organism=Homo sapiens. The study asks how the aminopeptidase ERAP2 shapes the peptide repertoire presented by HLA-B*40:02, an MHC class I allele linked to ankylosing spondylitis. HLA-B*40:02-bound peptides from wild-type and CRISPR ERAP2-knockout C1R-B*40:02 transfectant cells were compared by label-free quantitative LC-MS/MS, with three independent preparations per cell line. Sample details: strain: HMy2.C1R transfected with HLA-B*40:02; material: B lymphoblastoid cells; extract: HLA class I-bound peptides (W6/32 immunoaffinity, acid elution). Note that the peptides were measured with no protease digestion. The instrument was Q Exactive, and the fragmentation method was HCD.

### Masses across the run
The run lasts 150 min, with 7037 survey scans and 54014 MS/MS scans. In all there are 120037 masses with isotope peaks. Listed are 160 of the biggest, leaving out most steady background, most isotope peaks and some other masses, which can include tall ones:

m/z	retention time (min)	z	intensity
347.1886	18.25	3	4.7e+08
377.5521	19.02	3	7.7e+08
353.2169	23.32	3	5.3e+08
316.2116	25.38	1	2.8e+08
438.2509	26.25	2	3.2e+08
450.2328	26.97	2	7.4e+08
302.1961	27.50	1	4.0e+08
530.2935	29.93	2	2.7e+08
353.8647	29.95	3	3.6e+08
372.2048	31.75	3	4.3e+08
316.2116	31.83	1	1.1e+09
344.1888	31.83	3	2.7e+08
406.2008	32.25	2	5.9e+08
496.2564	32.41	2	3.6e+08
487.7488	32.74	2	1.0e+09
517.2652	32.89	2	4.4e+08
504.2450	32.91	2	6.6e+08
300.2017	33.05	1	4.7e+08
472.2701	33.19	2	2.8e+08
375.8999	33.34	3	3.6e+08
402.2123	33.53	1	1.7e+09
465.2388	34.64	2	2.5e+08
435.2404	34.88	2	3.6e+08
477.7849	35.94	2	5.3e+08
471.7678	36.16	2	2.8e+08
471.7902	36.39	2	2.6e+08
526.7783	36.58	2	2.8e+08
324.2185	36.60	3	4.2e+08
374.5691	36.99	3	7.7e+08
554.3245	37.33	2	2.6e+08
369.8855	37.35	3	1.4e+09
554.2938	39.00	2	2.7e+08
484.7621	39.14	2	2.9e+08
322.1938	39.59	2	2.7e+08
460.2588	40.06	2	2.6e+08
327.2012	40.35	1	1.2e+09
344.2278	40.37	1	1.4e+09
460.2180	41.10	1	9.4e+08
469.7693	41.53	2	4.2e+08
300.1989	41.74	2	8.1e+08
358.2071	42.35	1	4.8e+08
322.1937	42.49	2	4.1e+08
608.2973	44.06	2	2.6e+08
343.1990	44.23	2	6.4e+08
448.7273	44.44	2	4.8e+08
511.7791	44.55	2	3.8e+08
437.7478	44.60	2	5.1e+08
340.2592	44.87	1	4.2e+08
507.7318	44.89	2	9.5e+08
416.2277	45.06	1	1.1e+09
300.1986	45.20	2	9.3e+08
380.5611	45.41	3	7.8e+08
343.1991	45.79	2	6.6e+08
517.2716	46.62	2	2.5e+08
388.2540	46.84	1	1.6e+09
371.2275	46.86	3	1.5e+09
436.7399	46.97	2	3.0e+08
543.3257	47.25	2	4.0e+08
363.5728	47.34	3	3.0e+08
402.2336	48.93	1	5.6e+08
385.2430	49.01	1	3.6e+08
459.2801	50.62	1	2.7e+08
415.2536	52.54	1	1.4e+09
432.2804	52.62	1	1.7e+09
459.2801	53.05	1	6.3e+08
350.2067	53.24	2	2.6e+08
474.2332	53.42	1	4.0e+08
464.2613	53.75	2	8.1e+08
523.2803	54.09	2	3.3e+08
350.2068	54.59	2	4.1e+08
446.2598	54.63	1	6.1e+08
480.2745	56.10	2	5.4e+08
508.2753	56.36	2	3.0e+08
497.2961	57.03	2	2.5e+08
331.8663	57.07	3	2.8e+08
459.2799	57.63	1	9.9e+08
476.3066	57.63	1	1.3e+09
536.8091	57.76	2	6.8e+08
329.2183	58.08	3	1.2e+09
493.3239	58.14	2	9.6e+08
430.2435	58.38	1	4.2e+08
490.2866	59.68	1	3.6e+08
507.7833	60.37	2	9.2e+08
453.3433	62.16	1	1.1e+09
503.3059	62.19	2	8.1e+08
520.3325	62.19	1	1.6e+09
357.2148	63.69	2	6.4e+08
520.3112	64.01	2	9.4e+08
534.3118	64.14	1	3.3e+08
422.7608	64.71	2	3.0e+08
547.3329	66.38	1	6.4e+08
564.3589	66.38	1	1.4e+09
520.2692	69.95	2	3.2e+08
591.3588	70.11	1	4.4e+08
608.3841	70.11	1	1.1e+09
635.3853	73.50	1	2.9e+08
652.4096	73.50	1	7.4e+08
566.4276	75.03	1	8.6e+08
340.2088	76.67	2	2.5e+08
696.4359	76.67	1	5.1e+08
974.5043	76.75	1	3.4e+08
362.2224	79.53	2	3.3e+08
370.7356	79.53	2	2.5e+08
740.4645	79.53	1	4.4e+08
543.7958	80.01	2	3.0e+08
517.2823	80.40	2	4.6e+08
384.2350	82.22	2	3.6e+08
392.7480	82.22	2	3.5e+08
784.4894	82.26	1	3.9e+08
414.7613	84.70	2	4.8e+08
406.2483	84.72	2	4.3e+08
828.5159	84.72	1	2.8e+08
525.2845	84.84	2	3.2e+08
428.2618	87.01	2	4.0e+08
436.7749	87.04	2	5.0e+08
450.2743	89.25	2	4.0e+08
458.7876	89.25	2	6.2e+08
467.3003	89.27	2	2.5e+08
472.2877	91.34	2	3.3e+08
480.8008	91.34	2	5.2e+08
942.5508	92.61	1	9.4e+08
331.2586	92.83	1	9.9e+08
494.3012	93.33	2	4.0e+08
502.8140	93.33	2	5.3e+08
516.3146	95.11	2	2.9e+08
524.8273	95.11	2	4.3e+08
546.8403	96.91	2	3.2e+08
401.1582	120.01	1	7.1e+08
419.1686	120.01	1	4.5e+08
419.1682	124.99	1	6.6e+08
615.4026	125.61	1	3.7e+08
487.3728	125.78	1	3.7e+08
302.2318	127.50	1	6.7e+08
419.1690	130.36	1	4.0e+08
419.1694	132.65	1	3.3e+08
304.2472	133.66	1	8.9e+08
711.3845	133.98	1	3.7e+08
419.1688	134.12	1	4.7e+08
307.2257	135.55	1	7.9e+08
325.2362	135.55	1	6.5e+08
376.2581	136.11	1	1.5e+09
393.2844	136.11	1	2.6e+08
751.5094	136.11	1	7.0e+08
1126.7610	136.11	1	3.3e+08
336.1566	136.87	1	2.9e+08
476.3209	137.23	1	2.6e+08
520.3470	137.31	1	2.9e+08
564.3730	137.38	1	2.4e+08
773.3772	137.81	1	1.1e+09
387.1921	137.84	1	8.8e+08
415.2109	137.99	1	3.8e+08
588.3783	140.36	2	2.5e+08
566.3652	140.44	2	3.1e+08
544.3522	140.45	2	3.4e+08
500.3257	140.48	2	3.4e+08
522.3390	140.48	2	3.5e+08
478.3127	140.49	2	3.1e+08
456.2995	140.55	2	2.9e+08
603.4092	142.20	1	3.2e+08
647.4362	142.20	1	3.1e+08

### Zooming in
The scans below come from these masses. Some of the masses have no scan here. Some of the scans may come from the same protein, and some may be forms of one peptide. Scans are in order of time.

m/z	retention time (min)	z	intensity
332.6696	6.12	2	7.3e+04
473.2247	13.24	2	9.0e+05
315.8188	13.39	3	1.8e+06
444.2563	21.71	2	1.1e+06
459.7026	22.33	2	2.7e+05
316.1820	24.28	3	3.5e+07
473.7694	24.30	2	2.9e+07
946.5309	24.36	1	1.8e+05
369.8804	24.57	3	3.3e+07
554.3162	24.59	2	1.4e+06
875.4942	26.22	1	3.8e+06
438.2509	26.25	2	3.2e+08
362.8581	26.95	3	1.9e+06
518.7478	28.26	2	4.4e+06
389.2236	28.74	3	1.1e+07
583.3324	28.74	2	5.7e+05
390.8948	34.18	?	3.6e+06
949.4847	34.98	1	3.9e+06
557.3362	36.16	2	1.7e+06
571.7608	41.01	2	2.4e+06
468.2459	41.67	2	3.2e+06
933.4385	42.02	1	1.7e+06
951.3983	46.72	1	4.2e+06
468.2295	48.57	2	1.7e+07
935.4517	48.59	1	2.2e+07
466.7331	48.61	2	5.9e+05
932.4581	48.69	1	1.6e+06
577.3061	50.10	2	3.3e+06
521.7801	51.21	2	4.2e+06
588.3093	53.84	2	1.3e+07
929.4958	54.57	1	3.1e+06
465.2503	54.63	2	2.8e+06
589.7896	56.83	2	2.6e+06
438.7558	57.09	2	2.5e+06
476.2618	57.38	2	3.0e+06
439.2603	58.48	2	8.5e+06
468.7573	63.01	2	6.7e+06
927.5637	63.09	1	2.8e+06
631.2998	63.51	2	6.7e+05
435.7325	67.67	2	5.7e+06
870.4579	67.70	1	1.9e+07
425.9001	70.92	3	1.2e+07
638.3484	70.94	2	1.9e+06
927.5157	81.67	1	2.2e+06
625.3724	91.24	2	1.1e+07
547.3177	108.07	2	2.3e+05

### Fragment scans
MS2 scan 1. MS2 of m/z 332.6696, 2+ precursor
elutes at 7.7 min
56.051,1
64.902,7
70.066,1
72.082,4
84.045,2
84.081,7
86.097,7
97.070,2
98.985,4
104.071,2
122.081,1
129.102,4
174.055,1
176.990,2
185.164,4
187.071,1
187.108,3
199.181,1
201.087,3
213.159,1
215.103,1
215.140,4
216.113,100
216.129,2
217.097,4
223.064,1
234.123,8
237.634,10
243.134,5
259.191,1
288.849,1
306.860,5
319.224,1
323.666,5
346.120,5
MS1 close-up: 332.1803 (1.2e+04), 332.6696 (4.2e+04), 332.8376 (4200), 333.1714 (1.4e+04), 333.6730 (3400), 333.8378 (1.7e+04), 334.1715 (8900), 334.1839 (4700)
Peaks accounted for: no assignments
Candidates: none found

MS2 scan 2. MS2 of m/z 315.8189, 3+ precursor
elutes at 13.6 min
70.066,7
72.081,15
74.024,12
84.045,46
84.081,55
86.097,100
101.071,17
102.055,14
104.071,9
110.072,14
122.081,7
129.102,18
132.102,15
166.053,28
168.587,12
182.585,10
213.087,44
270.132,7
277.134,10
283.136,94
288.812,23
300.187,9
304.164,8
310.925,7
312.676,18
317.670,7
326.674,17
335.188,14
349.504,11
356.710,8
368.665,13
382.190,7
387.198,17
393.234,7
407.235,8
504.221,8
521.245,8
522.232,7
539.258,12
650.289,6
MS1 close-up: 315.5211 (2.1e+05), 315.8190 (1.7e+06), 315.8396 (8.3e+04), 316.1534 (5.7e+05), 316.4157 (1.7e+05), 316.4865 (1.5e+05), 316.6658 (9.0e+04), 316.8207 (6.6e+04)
Peaks accounted for: 166.053 (y1), 539.258 (b5), 270.132 (b5++), 326.674 (b6++), 102.055 (y1-CH4SO), 182.585 (b3-NH3++), 521.245 (b5-H2O), 522.232 (b5-NH3), 317.670 (b6-H2O++), 382.190 (b7-NH3++), 84.045 (imm(Q-NH3)), 84.081 (imm(K-NH3)), 86.097 (imm(L/I)), 101.071 (imm(Q)), 110.072 (imm(H))
Candidates: {"KDHASIQM[Oxidation]": "90%"}
Source protein: Small ribosomal subunit protein eS21 (RPS21, P63220)

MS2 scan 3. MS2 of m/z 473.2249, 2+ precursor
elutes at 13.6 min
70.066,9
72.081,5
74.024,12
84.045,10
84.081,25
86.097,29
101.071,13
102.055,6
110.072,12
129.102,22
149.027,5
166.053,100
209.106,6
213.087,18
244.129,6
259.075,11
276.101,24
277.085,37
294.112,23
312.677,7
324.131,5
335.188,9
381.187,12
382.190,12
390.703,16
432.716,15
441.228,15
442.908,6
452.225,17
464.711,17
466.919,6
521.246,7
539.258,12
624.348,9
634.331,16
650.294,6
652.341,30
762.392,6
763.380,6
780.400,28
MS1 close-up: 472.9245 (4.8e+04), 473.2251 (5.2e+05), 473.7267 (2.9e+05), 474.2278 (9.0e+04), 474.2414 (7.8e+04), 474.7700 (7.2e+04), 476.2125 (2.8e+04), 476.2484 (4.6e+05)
Peaks accounted for: 166.053 (y1), 294.112 (y2), 244.129 (b2), 381.187 (b3), 452.225 (b4), 539.258 (b5), 652.341 (b6), 780.400 (b7), 390.703 (b7++), 102.055 (y1-CH4SO), 276.101 (y2-H2O), 277.085 (y2-NH3), 521.246 (b5-H2O), 634.331 (b6-H2O), 762.392 (b7-H2O), 763.380 (b7-NH3), 382.190 (b7-NH3++), 624.348 (a6), 441.228 (parent-CH4SO++), 464.711 (parent-NH3++), 324.131 (int DHA), 84.045 (imm(Q-NH3)), 84.081 (imm(K-NH3)), 86.097 (imm(L/I)), 101.071 (imm(Q)), 110.072 (imm(H))
Candidates: {"KDHASIQM[Oxidation]": "99%"}
Source protein: Small ribosomal subunit protein eS21 (RPS21, P63220)

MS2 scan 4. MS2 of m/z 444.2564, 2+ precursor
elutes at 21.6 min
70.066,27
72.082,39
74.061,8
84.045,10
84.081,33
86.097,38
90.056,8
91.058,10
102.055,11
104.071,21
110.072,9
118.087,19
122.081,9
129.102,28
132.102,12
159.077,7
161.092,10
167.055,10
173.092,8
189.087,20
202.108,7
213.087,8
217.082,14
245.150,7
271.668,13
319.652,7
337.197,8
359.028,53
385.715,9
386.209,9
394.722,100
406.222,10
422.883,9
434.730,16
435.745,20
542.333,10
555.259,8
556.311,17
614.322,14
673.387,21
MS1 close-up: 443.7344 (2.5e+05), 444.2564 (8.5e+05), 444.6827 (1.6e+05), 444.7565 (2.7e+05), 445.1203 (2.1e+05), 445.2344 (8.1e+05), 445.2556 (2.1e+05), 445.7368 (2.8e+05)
Peaks accounted for: 118.087 (y1), 614.322 (b6), 385.715 (b7++), 435.745 (parent-NH3++), 72.082 (imm(V)), 74.061 (imm(T)), 84.045 (imm(E-H2O)), 102.055 (imm(E))
Candidates: {"REVAGTRV": "45%", "none of these": "55%"}
Source protein: Structural maintenance of chromosomes protein 3 (SMC3, Q9UQE7), if the peptide is right

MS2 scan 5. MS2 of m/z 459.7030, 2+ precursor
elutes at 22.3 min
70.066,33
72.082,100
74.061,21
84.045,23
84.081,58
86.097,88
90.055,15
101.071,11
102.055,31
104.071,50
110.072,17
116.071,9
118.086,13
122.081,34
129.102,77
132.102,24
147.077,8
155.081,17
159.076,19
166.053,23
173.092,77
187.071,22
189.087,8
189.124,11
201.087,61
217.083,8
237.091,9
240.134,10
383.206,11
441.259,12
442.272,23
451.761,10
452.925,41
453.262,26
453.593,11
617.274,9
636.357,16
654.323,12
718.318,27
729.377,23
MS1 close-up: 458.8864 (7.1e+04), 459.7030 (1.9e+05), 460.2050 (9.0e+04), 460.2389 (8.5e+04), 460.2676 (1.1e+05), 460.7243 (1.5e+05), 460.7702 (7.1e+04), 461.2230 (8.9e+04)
Peaks accounted for: 132.102 (y1), 383.206 (y3), 617.274 (y5), 718.318 (y6), 201.087 (b2), 654.323 (y6-CH4SO), 173.092 (a2), 74.061 (imm(T)), 84.045 (imm(E-H2O)), 86.097 (imm(L/I)), 102.055 (imm(E)), 110.072 (imm(H))
Candidates: {"AETSM[Oxidation]HNL": "99%"}
Source protein: Endophilin-A2 (SH3GL1, Q99961)

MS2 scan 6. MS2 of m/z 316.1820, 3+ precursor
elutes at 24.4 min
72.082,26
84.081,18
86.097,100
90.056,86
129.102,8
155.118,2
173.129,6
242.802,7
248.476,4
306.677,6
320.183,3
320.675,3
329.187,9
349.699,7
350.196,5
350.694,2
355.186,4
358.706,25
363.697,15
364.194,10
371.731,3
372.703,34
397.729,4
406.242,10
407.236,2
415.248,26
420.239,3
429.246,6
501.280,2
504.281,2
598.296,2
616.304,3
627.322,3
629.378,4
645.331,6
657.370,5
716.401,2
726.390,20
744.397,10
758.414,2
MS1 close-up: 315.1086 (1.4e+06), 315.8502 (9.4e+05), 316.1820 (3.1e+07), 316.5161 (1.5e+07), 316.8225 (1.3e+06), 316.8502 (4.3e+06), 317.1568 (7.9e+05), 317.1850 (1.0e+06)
Peaks accounted for: 90.056 (y1), 501.280 (b4), 657.370 (b6), 329.187 (b6++), 744.397 (b7), 372.703 (b7++), 429.246 (b8++), 320.183 (b6-H2O++), 320.675 (b6-NH3++), 726.390 (b7-H2O), 363.697 (b7-H2O++), 364.194 (b7-NH3++), 420.239 (b8-H2O++), 629.378 (a6), 716.401 (a7), 72.082 (imm(V)), 84.081 (imm(K-NH3)), 86.097 (imm(L/I))
Candidates: {"KERSGVSLA": "99%"}
Source protein: Histone H1.4 (H1-4, P10412) (or a close relative)

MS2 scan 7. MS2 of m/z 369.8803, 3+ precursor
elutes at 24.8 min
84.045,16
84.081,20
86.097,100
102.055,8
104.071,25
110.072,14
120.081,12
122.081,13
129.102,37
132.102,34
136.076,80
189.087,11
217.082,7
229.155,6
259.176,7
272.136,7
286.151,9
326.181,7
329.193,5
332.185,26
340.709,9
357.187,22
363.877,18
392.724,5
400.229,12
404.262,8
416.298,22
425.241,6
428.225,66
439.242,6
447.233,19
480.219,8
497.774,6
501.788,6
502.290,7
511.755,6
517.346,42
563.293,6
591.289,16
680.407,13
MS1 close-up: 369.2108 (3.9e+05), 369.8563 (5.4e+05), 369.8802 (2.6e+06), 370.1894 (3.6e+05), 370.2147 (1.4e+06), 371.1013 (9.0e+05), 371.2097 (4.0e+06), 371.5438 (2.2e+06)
Peaks accounted for: 132.102 (y1), 416.298 (y3), 517.346 (y4), 259.176 (y4++), 680.407 (y5), 340.709 (y5++), 286.151 (b2), 357.187 (b3), 428.225 (b4), 591.289 (b5), 329.193 (a3), 400.229 (a4), 563.293 (a5), 363.877 (parent-H2O+++), 84.045 (imm(E-H2O)), 84.081 (imm(K-NH3)), 86.097 (imm(L/I)), 102.055 (imm(E)), 136.076 (imm(Y))
Candidates: {"REAAYTKRL": "99%"}
Source protein: Thymidine kinase, cytosolic (TK1, P04183)

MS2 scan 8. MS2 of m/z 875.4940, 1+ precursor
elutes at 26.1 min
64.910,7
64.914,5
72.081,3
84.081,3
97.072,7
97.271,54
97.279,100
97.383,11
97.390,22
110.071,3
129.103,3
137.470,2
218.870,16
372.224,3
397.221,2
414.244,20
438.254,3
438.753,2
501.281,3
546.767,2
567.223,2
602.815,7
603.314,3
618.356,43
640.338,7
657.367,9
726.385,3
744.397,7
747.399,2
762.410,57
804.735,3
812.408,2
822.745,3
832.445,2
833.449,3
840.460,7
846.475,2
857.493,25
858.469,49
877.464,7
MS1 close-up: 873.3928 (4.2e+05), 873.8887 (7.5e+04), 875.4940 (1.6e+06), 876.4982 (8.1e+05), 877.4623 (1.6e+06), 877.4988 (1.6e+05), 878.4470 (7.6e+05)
Against scan 6, the neutral mass is about 71.04 Da lighter. Shared peaks include scan 6's b4, b6 and b7.
Peaks accounted for: 618.356 (y6), 747.399 (y7), 414.244 (b3), 501.281 (b4), 657.367 (b6), 744.397 (b7), 640.338 (b6-NH3), 726.385 (b7-H2O), 858.469 (parent-NH3), 72.081 (imm(V)), 84.081 (imm(K-NH3))
Candidates: {"KERSGVSL": "99%"}
Source protein: Histone H1.4 (H1-4, P10412) (or a close relative)

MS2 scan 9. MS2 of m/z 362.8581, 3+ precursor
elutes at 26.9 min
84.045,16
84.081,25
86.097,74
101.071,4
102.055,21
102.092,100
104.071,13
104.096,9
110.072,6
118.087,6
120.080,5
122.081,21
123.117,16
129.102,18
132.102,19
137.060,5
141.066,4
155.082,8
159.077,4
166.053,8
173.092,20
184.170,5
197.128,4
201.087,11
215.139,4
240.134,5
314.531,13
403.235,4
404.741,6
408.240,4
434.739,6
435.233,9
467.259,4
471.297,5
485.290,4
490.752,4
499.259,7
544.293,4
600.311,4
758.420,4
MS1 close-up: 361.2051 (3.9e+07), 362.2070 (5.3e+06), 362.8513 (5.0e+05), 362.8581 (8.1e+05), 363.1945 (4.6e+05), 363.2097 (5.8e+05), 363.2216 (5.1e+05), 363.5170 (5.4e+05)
Peaks accounted for: 166.053 (y1), 544.293 (y4), 758.420 (y6), 201.087 (b2), 215.139 (y2-CH4SO), 434.739 (y7-H2O++), 435.233 (y7-NH3++), 499.259 (y8-H2O++), 173.092 (a2), 84.045 (imm(E-H2O)), 84.081 (imm(K-NH3)), 86.097 (imm(L/I)), 101.071 (imm(Q)), 102.055 (imm(E)), 110.072 (imm(H))
Candidates: {"AEQTIKHLM[Oxidation]": "95%"}
Source protein: Solute carrier family 12 member 6 (SLC12A6, Q9UHW9)

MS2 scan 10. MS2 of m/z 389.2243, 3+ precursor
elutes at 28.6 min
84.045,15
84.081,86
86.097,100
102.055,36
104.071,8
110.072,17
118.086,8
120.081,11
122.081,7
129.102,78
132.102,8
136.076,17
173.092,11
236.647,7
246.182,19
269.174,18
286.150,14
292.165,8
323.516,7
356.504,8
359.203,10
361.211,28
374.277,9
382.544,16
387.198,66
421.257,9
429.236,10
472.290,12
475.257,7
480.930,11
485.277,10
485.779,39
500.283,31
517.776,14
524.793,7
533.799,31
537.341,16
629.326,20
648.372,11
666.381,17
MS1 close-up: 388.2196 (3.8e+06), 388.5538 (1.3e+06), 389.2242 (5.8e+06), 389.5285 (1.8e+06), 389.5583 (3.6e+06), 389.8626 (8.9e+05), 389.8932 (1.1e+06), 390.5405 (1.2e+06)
Peaks accounted for: 118.086 (y1), 246.182 (y2), 374.277 (y3), 537.341 (y4), 269.174 (y4++), 666.381 (y5), 286.150 (b2), 387.198 (b3), 500.283 (b4), 629.326 (b5), 524.793 (b8++), 648.372 (y5-H2O), 359.203 (a3), 472.290 (a4), 292.165 (int YK), 84.045 (imm(E-H2O)), 84.081 (imm(K-NH3)), 86.097 (imm(L/I)), 102.055 (imm(E)), 136.076 (imm(Y))
Candidates: {"RETIEYKKV": "99%"}
Source protein: Centrosomal protein of 57 kDa (CEP57, Q86XR8)

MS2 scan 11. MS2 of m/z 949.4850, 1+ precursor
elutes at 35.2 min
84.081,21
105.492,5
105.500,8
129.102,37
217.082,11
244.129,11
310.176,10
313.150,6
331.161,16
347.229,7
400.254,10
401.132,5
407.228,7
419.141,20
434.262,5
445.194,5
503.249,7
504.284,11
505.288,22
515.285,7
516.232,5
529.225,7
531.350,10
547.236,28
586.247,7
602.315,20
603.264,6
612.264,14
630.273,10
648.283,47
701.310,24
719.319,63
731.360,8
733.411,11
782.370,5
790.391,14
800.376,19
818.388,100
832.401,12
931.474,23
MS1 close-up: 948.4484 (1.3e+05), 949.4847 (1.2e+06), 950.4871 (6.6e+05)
Peaks accounted for: 347.229 (y3), 434.262 (y4), 733.411 (y7), 217.082 (b2), 445.194 (b4), 516.232 (b5), 603.264 (b6), 731.360 (b7), 832.401 (b8), 602.315 (y6-H2O), 931.474 (parent-H2O), 84.081 (imm(K-NH3))
Candidates: {"SELDASKTV": "98%"}
Source protein: Signal recognition particle subunit SRP72 (SRP72, O76094)
Likely co-fragmented peptide: SESDKTAVL [z=1] - 419.141 (b4), 531.350 (y5), 547.236 (b5), 648.283 (b6), 719.319 (b7), 818.388 (b8)

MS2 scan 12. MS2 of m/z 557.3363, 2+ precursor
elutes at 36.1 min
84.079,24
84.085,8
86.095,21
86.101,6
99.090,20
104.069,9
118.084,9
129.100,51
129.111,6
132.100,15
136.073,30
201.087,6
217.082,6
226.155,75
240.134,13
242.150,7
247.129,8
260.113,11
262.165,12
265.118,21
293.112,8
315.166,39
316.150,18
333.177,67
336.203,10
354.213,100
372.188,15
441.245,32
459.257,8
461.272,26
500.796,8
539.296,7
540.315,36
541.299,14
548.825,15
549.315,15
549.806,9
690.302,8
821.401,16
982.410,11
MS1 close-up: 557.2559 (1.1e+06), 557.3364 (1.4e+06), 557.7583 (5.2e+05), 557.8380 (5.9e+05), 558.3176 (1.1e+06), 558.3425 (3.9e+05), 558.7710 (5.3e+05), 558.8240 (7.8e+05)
Peaks accounted for: 132.100 (y1), 242.150 (y2-H2O), 240.134 (b2-H2O), 548.825 (parent-NH3++), 84.079 (imm(K-NH3)), 86.095 (imm(L/I))
Candidates: {"KELQVKQQL": "55%", "none of these": "45%"}
Source protein: Protein FAM136A (FAM136A, Q96C01), if the peptide is right

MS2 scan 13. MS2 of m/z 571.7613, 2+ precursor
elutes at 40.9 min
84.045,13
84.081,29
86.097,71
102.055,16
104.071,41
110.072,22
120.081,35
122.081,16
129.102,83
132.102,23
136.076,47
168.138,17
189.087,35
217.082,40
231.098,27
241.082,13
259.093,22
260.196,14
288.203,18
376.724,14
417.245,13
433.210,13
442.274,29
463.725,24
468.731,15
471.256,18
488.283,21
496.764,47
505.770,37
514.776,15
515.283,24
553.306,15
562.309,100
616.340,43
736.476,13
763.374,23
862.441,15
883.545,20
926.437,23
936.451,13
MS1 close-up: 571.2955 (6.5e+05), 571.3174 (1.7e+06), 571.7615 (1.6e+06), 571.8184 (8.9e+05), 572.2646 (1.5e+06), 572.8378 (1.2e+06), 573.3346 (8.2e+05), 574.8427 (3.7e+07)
Peaks accounted for: 132.102 (y1), 288.203 (y2), 417.245 (y3), 488.283 (y4), 616.340 (y5), 763.374 (y6), 926.437 (y7), 463.725 (y7++), 217.082 (b2), 471.256 (y4-NH3), 862.441 (y7-CH4SO), 189.087 (a2), 84.045 (imm(E-H2O)), 86.097 (imm(L/I)), 102.055 (imm(E)), 136.076 (imm(Y))
Candidates: {"SEYM[Oxidation]QAERI": "99%"}
Source protein: Cell division cycle protein 27 homolog (CDC27, P30260)

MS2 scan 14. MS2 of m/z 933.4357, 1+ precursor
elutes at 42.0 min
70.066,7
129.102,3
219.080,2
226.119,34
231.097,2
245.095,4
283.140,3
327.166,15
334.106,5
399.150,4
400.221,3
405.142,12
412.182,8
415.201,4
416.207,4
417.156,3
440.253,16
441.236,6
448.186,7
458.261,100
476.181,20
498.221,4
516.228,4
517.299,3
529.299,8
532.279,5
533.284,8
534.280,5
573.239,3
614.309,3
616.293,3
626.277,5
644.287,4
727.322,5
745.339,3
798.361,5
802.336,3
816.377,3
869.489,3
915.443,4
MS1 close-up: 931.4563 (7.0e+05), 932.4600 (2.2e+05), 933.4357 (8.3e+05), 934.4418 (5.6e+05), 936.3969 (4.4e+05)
Peaks accounted for: 458.261 (y4), 529.299 (y5), 334.106 (b3), 405.142 (b4), 476.181 (b5), 573.239 (b6), 802.336 (b8), 440.253 (y4-H2O), 441.236 (y4-NH3), 412.182 (b5-CH4SO), 448.186 (a5), 219.080 (int M[Oxidation]A), 226.119 (int PQ), 327.166 (int PQT), 70.066 (imm(P))
Candidates: {"ADM[Oxidation]AAPQTL": "99%"}
Source protein: Sphingosine 1-phosphate receptor 2 (S1PR2, O95136)
Likely co-fragmented peptide: GETEVGATAV [z=1] - 516.228 (b5), 517.299 (y6), 644.287 (b7), 745.339 (b8), 816.377 (b9)

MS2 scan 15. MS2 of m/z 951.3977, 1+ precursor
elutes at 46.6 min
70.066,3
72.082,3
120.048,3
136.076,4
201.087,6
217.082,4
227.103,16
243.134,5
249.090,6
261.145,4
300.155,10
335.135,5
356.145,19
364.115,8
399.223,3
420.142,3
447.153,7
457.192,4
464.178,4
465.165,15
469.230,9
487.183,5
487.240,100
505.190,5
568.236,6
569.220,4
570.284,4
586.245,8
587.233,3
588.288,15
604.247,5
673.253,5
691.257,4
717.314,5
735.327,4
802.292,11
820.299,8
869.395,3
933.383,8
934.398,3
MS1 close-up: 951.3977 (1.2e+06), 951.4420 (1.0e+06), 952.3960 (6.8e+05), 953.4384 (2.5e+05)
Peaks accounted for: 261.145 (y2), 487.240 (y4), 588.288 (y5), 735.327 (y6), 217.082 (b2), 364.115 (b3), 465.165 (b4), 691.257 (b6), 820.299 (b7), 243.134 (y2-H2O), 469.230 (y4-H2O), 717.314 (y6-H2O), 447.153 (b4-H2O), 673.253 (b6-H2O), 802.292 (b7-H2O), 933.383 (parent-H2O), 227.103 (int PE), 249.090 (int M[Oxidation]T), 356.145 (int PEE), 457.192 (int TPEE), 70.066 (imm(P))
Candidates: {"SEM[Oxidation]TPEEL": "99%"}
Source protein: Small nuclear ribonucleoprotein Sm D2 (SNRPD2, P62316)

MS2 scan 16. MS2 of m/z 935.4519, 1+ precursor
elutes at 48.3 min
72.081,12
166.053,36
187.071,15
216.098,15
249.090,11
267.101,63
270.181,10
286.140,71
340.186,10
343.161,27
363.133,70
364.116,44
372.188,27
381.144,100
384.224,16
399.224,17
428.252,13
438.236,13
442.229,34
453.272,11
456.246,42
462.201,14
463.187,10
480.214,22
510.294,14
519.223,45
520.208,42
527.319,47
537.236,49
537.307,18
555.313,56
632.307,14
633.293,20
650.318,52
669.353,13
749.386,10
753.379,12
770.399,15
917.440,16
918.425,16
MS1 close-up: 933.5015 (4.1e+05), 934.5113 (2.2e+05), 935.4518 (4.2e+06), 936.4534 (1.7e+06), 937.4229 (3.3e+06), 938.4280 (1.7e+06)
Peaks accounted for: 166.053 (y1), 267.101 (y2), 381.144 (y3), 480.214 (y4), 537.236 (y5), 650.318 (y6), 749.386 (y7), 187.071 (b2), 286.140 (b3), 399.224 (b4), 456.246 (b5), 555.313 (b6), 669.353 (b7), 770.399 (b8), 249.090 (y2-H2O), 363.133 (y3-H2O), 462.201 (y4-H2O), 463.187 (y4-NH3), 519.223 (y5-H2O), 520.208 (y5-NH3), 632.307 (y6-H2O), 633.293 (y6-NH3), 438.236 (b5-H2O), 537.307 (b6-H2O), 753.379 (b8-NH3), 428.252 (a5), 527.319 (a6), 917.440 (parent-H2O), 918.425 (parent-NH3), 216.098 (int NT), 270.181 (int VIG), 372.188 (int GVNT), 384.224 (int IGVN), 72.081 (imm(V))
Candidates: {"GEVIGVNTM[Oxidation]": "99%"}
Source protein: Serine protease HTRA2, mitochondrial (HTRA2, O43464)

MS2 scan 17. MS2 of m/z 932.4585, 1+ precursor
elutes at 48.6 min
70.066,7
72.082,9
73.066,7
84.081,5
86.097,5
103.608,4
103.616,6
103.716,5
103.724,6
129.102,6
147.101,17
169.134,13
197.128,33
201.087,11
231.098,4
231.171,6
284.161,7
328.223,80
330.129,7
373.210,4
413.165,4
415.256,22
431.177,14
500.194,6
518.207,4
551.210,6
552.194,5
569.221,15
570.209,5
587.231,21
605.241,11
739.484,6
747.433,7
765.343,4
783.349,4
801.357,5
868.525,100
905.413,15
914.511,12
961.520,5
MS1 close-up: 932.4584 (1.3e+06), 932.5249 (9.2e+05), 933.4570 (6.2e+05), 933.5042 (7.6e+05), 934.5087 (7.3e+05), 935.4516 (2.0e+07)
Peaks accounted for: 231.171 (y2), 328.223 (y3), 415.256 (y4), 201.087 (b2), 330.129 (b3), 431.177 (b4), 518.207 (b5), 605.241 (b6), 801.357 (b8), 413.165 (b4-H2O), 500.194 (b5-H2O), 587.231 (b6-H2O), 783.349 (b8-H2O), 169.134 (int PV-CO), 197.128 (int PV), 231.098 (int ET), 284.161 (int SPV), 70.066 (imm(P)), 72.082 (imm(V)), 86.097 (imm(L/I))
Candidates: {"AEETSSPVI": "99%"}
Source protein: Ankyrin repeat and LEM domain-containing protein 2 (ANKLE2, Q86XL3)

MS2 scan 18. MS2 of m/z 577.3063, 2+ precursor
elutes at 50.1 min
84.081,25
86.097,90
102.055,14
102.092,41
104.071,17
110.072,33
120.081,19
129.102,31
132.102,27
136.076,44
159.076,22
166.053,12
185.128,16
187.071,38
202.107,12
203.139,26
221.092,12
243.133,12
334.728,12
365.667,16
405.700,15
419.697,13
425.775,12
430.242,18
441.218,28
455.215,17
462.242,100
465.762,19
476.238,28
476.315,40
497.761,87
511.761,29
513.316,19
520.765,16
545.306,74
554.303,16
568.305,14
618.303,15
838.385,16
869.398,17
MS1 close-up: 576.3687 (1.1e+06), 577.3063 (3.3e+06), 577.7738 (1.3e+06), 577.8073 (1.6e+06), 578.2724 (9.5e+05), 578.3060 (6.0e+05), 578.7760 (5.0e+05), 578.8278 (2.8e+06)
Peaks accounted for: 132.102 (y1), 203.139 (y2), 618.303 (b5), 838.385 (b7), 419.697 (b7++), 476.238 (b8++), 511.761 (b9++), 185.128 (y2-H2O), 554.303 (b5-CH4SO), 545.306 (parent-CH4SO++), 568.305 (parent-H2O++), 84.081 (imm(K-NH3)), 86.097 (imm(L/I)), 102.055 (imm(E)), 136.076 (imm(Y))
Candidates: {"REM[Oxidation]GKGYLAL": "90%"}
Source protein: Cell division cycle protein 27 homolog (CDC27, P30260)

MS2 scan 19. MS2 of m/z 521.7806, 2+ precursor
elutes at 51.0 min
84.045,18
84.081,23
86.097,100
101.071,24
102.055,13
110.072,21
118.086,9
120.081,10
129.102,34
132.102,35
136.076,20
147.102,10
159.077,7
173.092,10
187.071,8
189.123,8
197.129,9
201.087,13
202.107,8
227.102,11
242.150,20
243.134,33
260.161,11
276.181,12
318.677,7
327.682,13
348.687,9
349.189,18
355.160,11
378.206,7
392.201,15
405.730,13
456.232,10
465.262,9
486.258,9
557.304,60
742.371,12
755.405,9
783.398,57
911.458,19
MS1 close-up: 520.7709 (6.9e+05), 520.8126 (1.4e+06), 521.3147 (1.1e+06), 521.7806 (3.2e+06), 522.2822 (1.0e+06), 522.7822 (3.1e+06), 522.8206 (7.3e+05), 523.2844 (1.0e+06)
Peaks accounted for: 132.102 (y1), 260.161 (y2), 486.258 (y4), 201.087 (b2), 557.304 (b5), 327.682 (b6++), 783.398 (b7), 392.201 (b7++), 911.458 (b8), 456.232 (b8++), 242.150 (y2-H2O), 243.134 (y2-NH3), 318.677 (b6-H2O++), 173.092 (a2), 755.405 (a7), 227.102 (int PE), 355.160 (int PEQ), 84.045 (imm(E-H2O)), 86.097 (imm(L/I)), 101.071 (imm(Q)), 102.055 (imm(E))
Candidates: {"AERLSPEQL": "99%"}
Source protein: Phosphorylase b kinase gamma catalytic chain, liver/testis isoform (PHKG2, P15735)

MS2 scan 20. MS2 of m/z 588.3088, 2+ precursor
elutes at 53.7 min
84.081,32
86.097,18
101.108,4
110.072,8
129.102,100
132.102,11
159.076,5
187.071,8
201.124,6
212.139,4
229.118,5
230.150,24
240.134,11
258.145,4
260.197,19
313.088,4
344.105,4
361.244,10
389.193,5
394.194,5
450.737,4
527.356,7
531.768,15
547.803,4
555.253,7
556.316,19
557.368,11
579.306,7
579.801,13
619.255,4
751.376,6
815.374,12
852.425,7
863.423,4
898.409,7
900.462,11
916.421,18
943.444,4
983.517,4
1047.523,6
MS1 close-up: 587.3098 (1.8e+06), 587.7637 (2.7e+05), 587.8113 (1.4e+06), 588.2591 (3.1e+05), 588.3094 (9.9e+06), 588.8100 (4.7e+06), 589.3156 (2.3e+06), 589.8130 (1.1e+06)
Peaks accounted for: no assignments
Candidates: unassigned

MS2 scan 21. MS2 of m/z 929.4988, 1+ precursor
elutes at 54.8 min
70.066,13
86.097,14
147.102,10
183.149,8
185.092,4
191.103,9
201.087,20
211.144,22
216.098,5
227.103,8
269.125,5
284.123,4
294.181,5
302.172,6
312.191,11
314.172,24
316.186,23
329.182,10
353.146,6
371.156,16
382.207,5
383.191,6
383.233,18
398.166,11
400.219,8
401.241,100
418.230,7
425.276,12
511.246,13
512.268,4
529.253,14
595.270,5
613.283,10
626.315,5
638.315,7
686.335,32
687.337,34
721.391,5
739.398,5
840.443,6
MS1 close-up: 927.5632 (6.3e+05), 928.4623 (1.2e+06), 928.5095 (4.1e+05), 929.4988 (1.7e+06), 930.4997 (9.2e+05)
Peaks accounted for: 191.103 (y2), 401.241 (y4), 201.087 (b2), 314.172 (b3), 626.315 (b6), 739.398 (b7), 840.443 (b8), 383.233 (y4-H2O), 512.268 (y5-NH3), 383.191 (b4-H2O), 721.391 (b7-H2O), 183.149 (int PL-CO), 211.144 (int PL), 216.098 (int SQ), 294.181 (int PLT-H2O), 312.191 (int PLT), 329.182 (int LSQ), 70.066 (imm(P)), 86.097 (imm(L/I))
Candidates: {"AELSQPLTA": "99%"}
Source protein: Retinoblastoma-binding protein 5 (RBBP5, Q15291)

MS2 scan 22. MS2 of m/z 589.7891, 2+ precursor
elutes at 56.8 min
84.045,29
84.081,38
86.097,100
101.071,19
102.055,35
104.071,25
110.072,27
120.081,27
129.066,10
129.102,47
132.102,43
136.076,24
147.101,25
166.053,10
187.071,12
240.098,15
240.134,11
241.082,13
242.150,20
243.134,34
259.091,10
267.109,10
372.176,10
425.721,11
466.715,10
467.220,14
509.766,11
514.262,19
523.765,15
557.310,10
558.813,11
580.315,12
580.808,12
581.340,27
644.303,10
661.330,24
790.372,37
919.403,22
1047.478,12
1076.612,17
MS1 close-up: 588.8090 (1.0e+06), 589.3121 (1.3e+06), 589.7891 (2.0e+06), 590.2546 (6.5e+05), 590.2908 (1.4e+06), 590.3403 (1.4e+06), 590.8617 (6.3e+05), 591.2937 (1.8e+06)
Peaks accounted for: 132.102 (y1), 514.262 (b5), 661.330 (b6), 790.372 (b7), 1047.478 (b9), 242.150 (y2-H2O), 243.134 (y2-NH3), 372.176 (y3-NH3), 240.134 (b2-H2O), 644.303 (b6-NH3), 241.082 (int EE-H2O), 259.091 (int EE), 84.045 (imm(E-H2O)), 84.081 (imm(K-NH3)), 86.097 (imm(L/I)), 101.071 (imm(Q)), 102.055 (imm(E)), 120.081 (imm(F))
Candidates: {"KEANAFEEQL": "99%"}
Source protein: Mitotic checkpoint serine/threonine-protein kinase BUB1 (BUB1, O43683)

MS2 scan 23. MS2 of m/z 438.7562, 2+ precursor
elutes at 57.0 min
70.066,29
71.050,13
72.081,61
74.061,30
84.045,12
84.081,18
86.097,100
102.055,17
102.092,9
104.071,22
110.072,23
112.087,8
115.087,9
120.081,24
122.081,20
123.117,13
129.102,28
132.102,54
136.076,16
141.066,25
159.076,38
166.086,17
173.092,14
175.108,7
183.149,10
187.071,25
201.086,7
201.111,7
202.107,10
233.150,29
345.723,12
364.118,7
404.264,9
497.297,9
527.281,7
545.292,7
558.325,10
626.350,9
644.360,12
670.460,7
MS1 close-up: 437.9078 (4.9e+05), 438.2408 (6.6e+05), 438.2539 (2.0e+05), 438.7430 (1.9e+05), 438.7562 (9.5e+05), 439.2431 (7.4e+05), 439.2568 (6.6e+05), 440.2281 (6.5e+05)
Peaks accounted for: no assignments
Candidates: none found

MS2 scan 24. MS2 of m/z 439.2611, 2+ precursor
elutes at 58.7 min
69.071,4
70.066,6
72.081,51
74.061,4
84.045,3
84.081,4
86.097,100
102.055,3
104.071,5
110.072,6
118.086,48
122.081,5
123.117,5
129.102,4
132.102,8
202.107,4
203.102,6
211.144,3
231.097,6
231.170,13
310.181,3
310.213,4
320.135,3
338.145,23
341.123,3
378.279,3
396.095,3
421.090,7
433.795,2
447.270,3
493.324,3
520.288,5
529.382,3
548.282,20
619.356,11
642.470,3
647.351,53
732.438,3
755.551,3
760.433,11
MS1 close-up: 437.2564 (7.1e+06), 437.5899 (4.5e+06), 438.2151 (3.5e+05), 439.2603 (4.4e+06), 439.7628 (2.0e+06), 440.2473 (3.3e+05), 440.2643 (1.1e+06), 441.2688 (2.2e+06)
Peaks accounted for: 118.086 (y1), 231.170 (y2), 338.145 (b3), 548.282 (b5), 647.351 (b6), 760.433 (b7), 320.135 (b3-H2O), 520.288 (a5), 619.356 (a6), 732.438 (a7), 211.144 (int PI), 310.213 (int PIV), 447.270 (int HPIV), 70.066 (imm(P)), 72.081 (imm(V)), 84.045 (imm(E-H2O)), 86.097 (imm(L/I)), 102.055 (imm(E)), 110.072 (imm(H))
Candidates: {"AEHPIVIV": "70%", "none of these": "30%"}
Source protein: Probable ATP-dependent RNA helicase DHX37 (DHX37, Q8IY37), if the peptide is right

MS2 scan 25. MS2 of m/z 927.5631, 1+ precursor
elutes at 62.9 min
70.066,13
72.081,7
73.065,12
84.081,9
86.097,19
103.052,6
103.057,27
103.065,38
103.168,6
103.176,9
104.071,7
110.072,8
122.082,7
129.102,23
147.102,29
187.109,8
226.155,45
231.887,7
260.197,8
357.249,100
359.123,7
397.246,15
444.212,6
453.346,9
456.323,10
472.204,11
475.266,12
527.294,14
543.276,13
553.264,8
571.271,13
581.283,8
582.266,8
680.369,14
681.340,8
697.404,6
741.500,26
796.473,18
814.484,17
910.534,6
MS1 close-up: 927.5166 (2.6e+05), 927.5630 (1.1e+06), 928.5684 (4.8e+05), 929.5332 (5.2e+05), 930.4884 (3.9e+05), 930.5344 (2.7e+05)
Peaks accounted for: 741.500 (y7), 527.294 (b5), 697.404 (b7), 796.473 (b8), 680.369 (b7-NH3), 910.534 (parent-NH3), 72.081 (imm(V)), 86.097 (imm(L/I))
Candidates: {"GELARAVVL": "98%"}
Source protein: Dual specificity protein phosphatase 2 (DUSP2, Q05923)

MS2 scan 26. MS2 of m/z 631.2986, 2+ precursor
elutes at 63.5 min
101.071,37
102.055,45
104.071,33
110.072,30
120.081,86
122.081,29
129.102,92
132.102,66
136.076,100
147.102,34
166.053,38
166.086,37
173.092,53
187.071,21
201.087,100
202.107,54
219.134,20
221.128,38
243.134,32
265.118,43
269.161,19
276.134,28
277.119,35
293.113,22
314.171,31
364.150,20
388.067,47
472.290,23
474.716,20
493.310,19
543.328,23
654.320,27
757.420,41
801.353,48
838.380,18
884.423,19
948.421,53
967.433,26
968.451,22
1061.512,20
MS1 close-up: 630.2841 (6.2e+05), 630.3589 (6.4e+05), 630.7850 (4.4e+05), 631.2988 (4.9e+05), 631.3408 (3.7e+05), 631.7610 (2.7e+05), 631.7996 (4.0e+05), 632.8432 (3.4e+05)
Peaks accounted for: 132.102 (y1), 269.161 (y2), 654.320 (y5), 801.353 (y6), 948.421 (y7), 474.716 (y7++), 1061.512 (y8), 201.087 (b2), 314.171 (b3), 884.423 (y7-CH4SO), 173.092 (a2), 101.071 (imm(Q)), 102.055 (imm(E)), 110.072 (imm(H)), 120.081 (imm(F))
Candidates: {"AELFM[Oxidation]EQQHL": "98%"}
Source protein: Tetratricopeptide repeat protein 7A (TTC7A, Q9ULT0)

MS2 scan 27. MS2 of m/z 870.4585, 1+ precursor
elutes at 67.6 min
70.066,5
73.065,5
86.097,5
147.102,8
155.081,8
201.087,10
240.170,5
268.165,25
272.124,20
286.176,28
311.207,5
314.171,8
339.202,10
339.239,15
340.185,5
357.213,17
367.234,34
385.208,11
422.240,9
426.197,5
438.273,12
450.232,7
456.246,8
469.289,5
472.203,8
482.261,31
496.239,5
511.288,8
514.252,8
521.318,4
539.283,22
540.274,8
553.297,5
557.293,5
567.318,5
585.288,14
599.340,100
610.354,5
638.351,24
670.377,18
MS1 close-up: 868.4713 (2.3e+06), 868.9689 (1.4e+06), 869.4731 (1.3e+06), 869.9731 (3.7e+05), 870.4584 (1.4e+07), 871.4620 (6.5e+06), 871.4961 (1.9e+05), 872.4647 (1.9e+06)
Peaks accounted for: 599.340 (y6), 670.377 (y7), 201.087 (b2), 272.124 (b3), 426.197 (b5), 539.283 (b6), 638.351 (b7), 314.171 (y3-H2O), 511.288 (a6), 610.354 (a7), 268.165 (int PGL), 339.202 (int APGL), 367.234 (int PGLV), 385.208 (int GLVD), 482.261 (int PGLVD), 70.066 (imm(P)), 86.097 (imm(L/I))
Candidates: {"AEAPGLVDV": "99%"}
Source protein: Uridine diphosphate glucose pyrophosphatase NUDT22 (NUDT22, Q9BRQ3)

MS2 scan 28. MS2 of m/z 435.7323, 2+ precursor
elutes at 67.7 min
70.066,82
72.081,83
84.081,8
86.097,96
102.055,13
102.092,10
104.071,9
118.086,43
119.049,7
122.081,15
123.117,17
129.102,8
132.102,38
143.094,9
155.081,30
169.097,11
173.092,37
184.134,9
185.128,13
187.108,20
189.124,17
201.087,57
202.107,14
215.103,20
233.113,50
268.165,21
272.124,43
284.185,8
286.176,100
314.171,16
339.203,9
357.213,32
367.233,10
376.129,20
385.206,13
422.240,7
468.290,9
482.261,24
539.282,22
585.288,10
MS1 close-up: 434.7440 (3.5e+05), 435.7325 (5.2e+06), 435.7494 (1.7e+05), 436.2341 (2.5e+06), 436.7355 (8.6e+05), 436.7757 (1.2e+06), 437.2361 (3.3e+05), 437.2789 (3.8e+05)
The same neutral mass as scan 27, in a different charge state and at about the same time. Recurring here: that scan's b2, b3 and b6.
Peaks accounted for: 118.086 (y1), 233.113 (y2), 201.087 (b2), 272.124 (b3), 539.282 (b6), 215.103 (y2-H2O), 314.171 (y3-H2O), 173.092 (a2), 155.081 (int PG), 169.097 (int AP), 268.165 (int PGL), 339.203 (int APGL), 367.233 (int PGLV), 385.206 (int GLVD), 482.261 (int PGLVD), 70.066 (imm(P)), 72.081 (imm(V)), 86.097 (imm(L/I)), 102.055 (imm(E))
Candidates: {"AEAPGLVDV": "95%"}
Source protein: Uridine diphosphate glucose pyrophosphatase NUDT22 (NUDT22, Q9BRQ3)

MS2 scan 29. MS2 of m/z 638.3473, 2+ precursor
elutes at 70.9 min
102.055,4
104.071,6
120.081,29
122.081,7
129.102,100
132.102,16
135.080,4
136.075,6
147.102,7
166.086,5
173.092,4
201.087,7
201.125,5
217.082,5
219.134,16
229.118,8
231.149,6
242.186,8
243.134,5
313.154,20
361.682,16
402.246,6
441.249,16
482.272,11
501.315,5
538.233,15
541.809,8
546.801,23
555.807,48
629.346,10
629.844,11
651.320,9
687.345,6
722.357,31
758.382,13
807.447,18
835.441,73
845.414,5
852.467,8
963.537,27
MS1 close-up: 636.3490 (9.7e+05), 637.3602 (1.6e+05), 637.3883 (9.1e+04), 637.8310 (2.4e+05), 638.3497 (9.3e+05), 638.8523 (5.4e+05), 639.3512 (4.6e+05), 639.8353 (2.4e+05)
Peaks accounted for: 166.086 (y1), 313.154 (y2), 441.249 (y3), 538.233 (b4), 651.320 (b5), 722.357 (b6), 361.682 (b6++), 835.441 (b7), 963.537 (b8), 482.272 (b8++), 555.807 (b9++), 546.801 (b9-H2O++), 807.447 (a7), 629.346 (parent-H2O++), 201.125 (int DI-CO), 229.118 (int DI), 242.186 (int IK), 102.055 (imm(E)), 120.081 (imm(F)), 629.844 (parent-H2O++ iso1)
Candidates: {"REHDIAIKFF": "99%"}
Source protein: Cell division cycle protein 27 homolog (CDC27, P30260)

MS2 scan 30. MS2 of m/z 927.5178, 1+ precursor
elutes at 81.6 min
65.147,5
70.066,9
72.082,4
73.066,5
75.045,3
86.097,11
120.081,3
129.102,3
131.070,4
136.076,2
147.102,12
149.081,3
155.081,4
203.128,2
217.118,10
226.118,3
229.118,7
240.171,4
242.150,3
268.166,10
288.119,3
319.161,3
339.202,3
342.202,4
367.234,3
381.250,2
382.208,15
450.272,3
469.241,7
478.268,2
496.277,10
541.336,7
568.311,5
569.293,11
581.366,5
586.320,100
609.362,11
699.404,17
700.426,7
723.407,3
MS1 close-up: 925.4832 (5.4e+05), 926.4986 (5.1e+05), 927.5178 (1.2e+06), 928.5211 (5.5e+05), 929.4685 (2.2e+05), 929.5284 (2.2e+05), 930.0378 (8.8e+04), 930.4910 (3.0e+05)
Peaks accounted for: 319.161 (y3), 586.320 (y6), 699.404 (y7), 229.118 (b2), 342.202 (b3), 496.277 (b5), 609.362 (b6), 723.407 (b7), 568.311 (y6-H2O), 569.293 (y6-NH3), 478.268 (b5-H2O), 581.366 (a6), 155.081 (int PG), 268.166 (int LPG), 381.250 (int LPGI), 382.208 (int PGIN), 469.241 (int PGINS), 70.066 (imm(P)), 72.082 (imm(V)), 86.097 (imm(L/I))
Candidates: {"VELPGINSV": "99%"}
Source protein: PIH1 domain-containing protein 2 (PIH1D2, Q8WWB5)

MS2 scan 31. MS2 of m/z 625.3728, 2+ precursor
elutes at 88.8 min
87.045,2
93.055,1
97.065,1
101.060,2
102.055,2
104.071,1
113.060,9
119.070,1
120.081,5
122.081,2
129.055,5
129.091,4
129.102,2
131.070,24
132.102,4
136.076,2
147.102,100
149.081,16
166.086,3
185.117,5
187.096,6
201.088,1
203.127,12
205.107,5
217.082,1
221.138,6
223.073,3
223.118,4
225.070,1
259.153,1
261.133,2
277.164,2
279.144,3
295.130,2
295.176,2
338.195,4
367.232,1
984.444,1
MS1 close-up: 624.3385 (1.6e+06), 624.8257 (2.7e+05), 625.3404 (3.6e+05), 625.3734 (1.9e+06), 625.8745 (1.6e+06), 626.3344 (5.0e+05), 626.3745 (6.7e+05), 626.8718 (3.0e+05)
Peaks accounted for: no assignments
Candidates: no confident match

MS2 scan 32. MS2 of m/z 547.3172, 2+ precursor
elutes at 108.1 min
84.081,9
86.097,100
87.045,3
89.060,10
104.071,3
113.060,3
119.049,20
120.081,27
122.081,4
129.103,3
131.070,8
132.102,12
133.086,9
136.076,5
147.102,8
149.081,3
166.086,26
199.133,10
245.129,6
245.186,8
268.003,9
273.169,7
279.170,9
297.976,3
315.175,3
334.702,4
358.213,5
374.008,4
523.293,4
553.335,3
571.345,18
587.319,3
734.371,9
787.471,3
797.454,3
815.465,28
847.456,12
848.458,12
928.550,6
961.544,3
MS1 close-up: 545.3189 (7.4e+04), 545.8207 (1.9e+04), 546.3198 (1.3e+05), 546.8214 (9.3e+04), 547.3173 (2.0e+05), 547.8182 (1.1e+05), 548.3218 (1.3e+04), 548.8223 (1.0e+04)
Peaks accounted for: 166.086 (y1), 279.170 (y2), 523.293 (y4), 571.345 (b5), 334.702 (b6++), 815.465 (b7), 928.550 (b8), 553.335 (b5-H2O), 797.454 (b7-H2O), 787.471 (a7), 245.129 (int PF), 358.213 (int LPF), 84.081 (imm(K-NH3)), 86.097 (imm(L/I)), 120.081 (imm(F))
Candidates: {"KEVTLPFLF": "98%"}
Source protein: GPI ethanolamine phosphate transferase 1 (PIGN, O95427)

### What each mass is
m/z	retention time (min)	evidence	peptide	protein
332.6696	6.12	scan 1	unknown	-
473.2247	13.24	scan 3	KDHASIQM[Oxidation]	RPS21
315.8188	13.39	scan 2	KDHASIQM[Oxidation]	RPS21
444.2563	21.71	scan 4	REVAGTRV (only a guess)	SMC3, if the peptide is right
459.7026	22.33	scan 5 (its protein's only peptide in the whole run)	AETSM[Oxidation]HNL	SH3GL1 (rests on one peptide)
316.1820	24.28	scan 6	KERSGVSLA	H1-4 (or a close relative)
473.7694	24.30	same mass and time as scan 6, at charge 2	KERSGVSLA	H1-4 (or a close relative)
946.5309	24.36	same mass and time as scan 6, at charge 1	KERSGVSLA	H1-4 (or a close relative)
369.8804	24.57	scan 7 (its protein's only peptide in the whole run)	REAAYTKRL	TK1 (rests on one peptide)
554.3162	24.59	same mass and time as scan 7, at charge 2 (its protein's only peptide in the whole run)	REAAYTKRL	TK1 (rests on one peptide)
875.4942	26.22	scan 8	KERSGVSL	H1-4 (or a close relative)
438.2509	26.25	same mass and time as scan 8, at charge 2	KERSGVSL	H1-4 (or a close relative)
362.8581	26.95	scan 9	AEQTIKHLM[Oxidation]	SLC12A6
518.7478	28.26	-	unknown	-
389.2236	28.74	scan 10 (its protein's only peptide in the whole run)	RETIEYKKV	CEP57 (rests on one peptide)
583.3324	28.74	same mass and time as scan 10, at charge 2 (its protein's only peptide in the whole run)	RETIEYKKV	CEP57 (rests on one peptide)
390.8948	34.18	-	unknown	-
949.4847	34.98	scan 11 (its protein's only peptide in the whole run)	SELDASKTV	SRP72 (rests on one peptide)
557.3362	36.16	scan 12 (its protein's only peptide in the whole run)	KELQVKQQL (uncertain)	FAM136A, if the peptide is right (rests on one peptide)
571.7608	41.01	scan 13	SEYM[Oxidation]QAERI	CDC27
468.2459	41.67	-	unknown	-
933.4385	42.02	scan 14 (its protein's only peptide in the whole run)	ADM[Oxidation]AAPQTL	S1PR2 (rests on one peptide)
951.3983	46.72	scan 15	SEM[Oxidation]TPEEL	SNRPD2
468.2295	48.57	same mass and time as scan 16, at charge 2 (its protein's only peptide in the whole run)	GEVIGVNTM[Oxidation]	HTRA2 (rests on one peptide)
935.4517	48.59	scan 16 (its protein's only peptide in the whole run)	GEVIGVNTM[Oxidation]	HTRA2 (rests on one peptide)
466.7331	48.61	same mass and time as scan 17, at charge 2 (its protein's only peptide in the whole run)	AEETSSPVI	ANKLE2 (rests on one peptide)
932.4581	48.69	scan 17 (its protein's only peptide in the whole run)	AEETSSPVI	ANKLE2 (rests on one peptide)
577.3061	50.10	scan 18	REM[Oxidation]GKGYLAL	CDC27
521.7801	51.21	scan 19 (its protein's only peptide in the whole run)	AERLSPEQL	PHKG2 (rests on one peptide)
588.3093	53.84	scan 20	unknown	-
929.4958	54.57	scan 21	AELSQPLTA	RBBP5
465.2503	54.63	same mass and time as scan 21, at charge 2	AELSQPLTA	RBBP5
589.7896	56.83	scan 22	KEANAFEEQL	BUB1
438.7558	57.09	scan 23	unknown	-
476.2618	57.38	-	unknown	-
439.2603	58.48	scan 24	AEHPIVIV (uncertain)	DHX37, if the peptide is right
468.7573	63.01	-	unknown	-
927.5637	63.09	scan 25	GELARAVVL	DUSP2
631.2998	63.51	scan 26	AELFM[Oxidation]EQQHL	TTC7A
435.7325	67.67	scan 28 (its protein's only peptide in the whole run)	AEAPGLVDV	NUDT22 (rests on one peptide)
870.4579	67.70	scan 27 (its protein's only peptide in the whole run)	AEAPGLVDV	NUDT22 (rests on one peptide)
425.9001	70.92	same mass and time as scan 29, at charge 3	REHDIAIKFF	CDC27
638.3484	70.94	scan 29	REHDIAIKFF	CDC27
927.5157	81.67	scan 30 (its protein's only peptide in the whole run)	VELPGINSV	PIH1D2 (rests on one peptide)
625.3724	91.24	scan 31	unknown	-
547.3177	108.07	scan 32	KEVTLPFLF	PIGN

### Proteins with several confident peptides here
- Scans 6 and 8: 2 peptides of Histone H1.4 (H1-4, P10412). These scans cover residues 52-60 of its 219 residues. Each could also come from a close relative.
- Scans 13, 18 and 29: 3 peptides of Cell division cycle protein 27 homolog (CDC27, P30260). These scans cover residues 467-476, 513-521 and 581-590 of its 824 residues.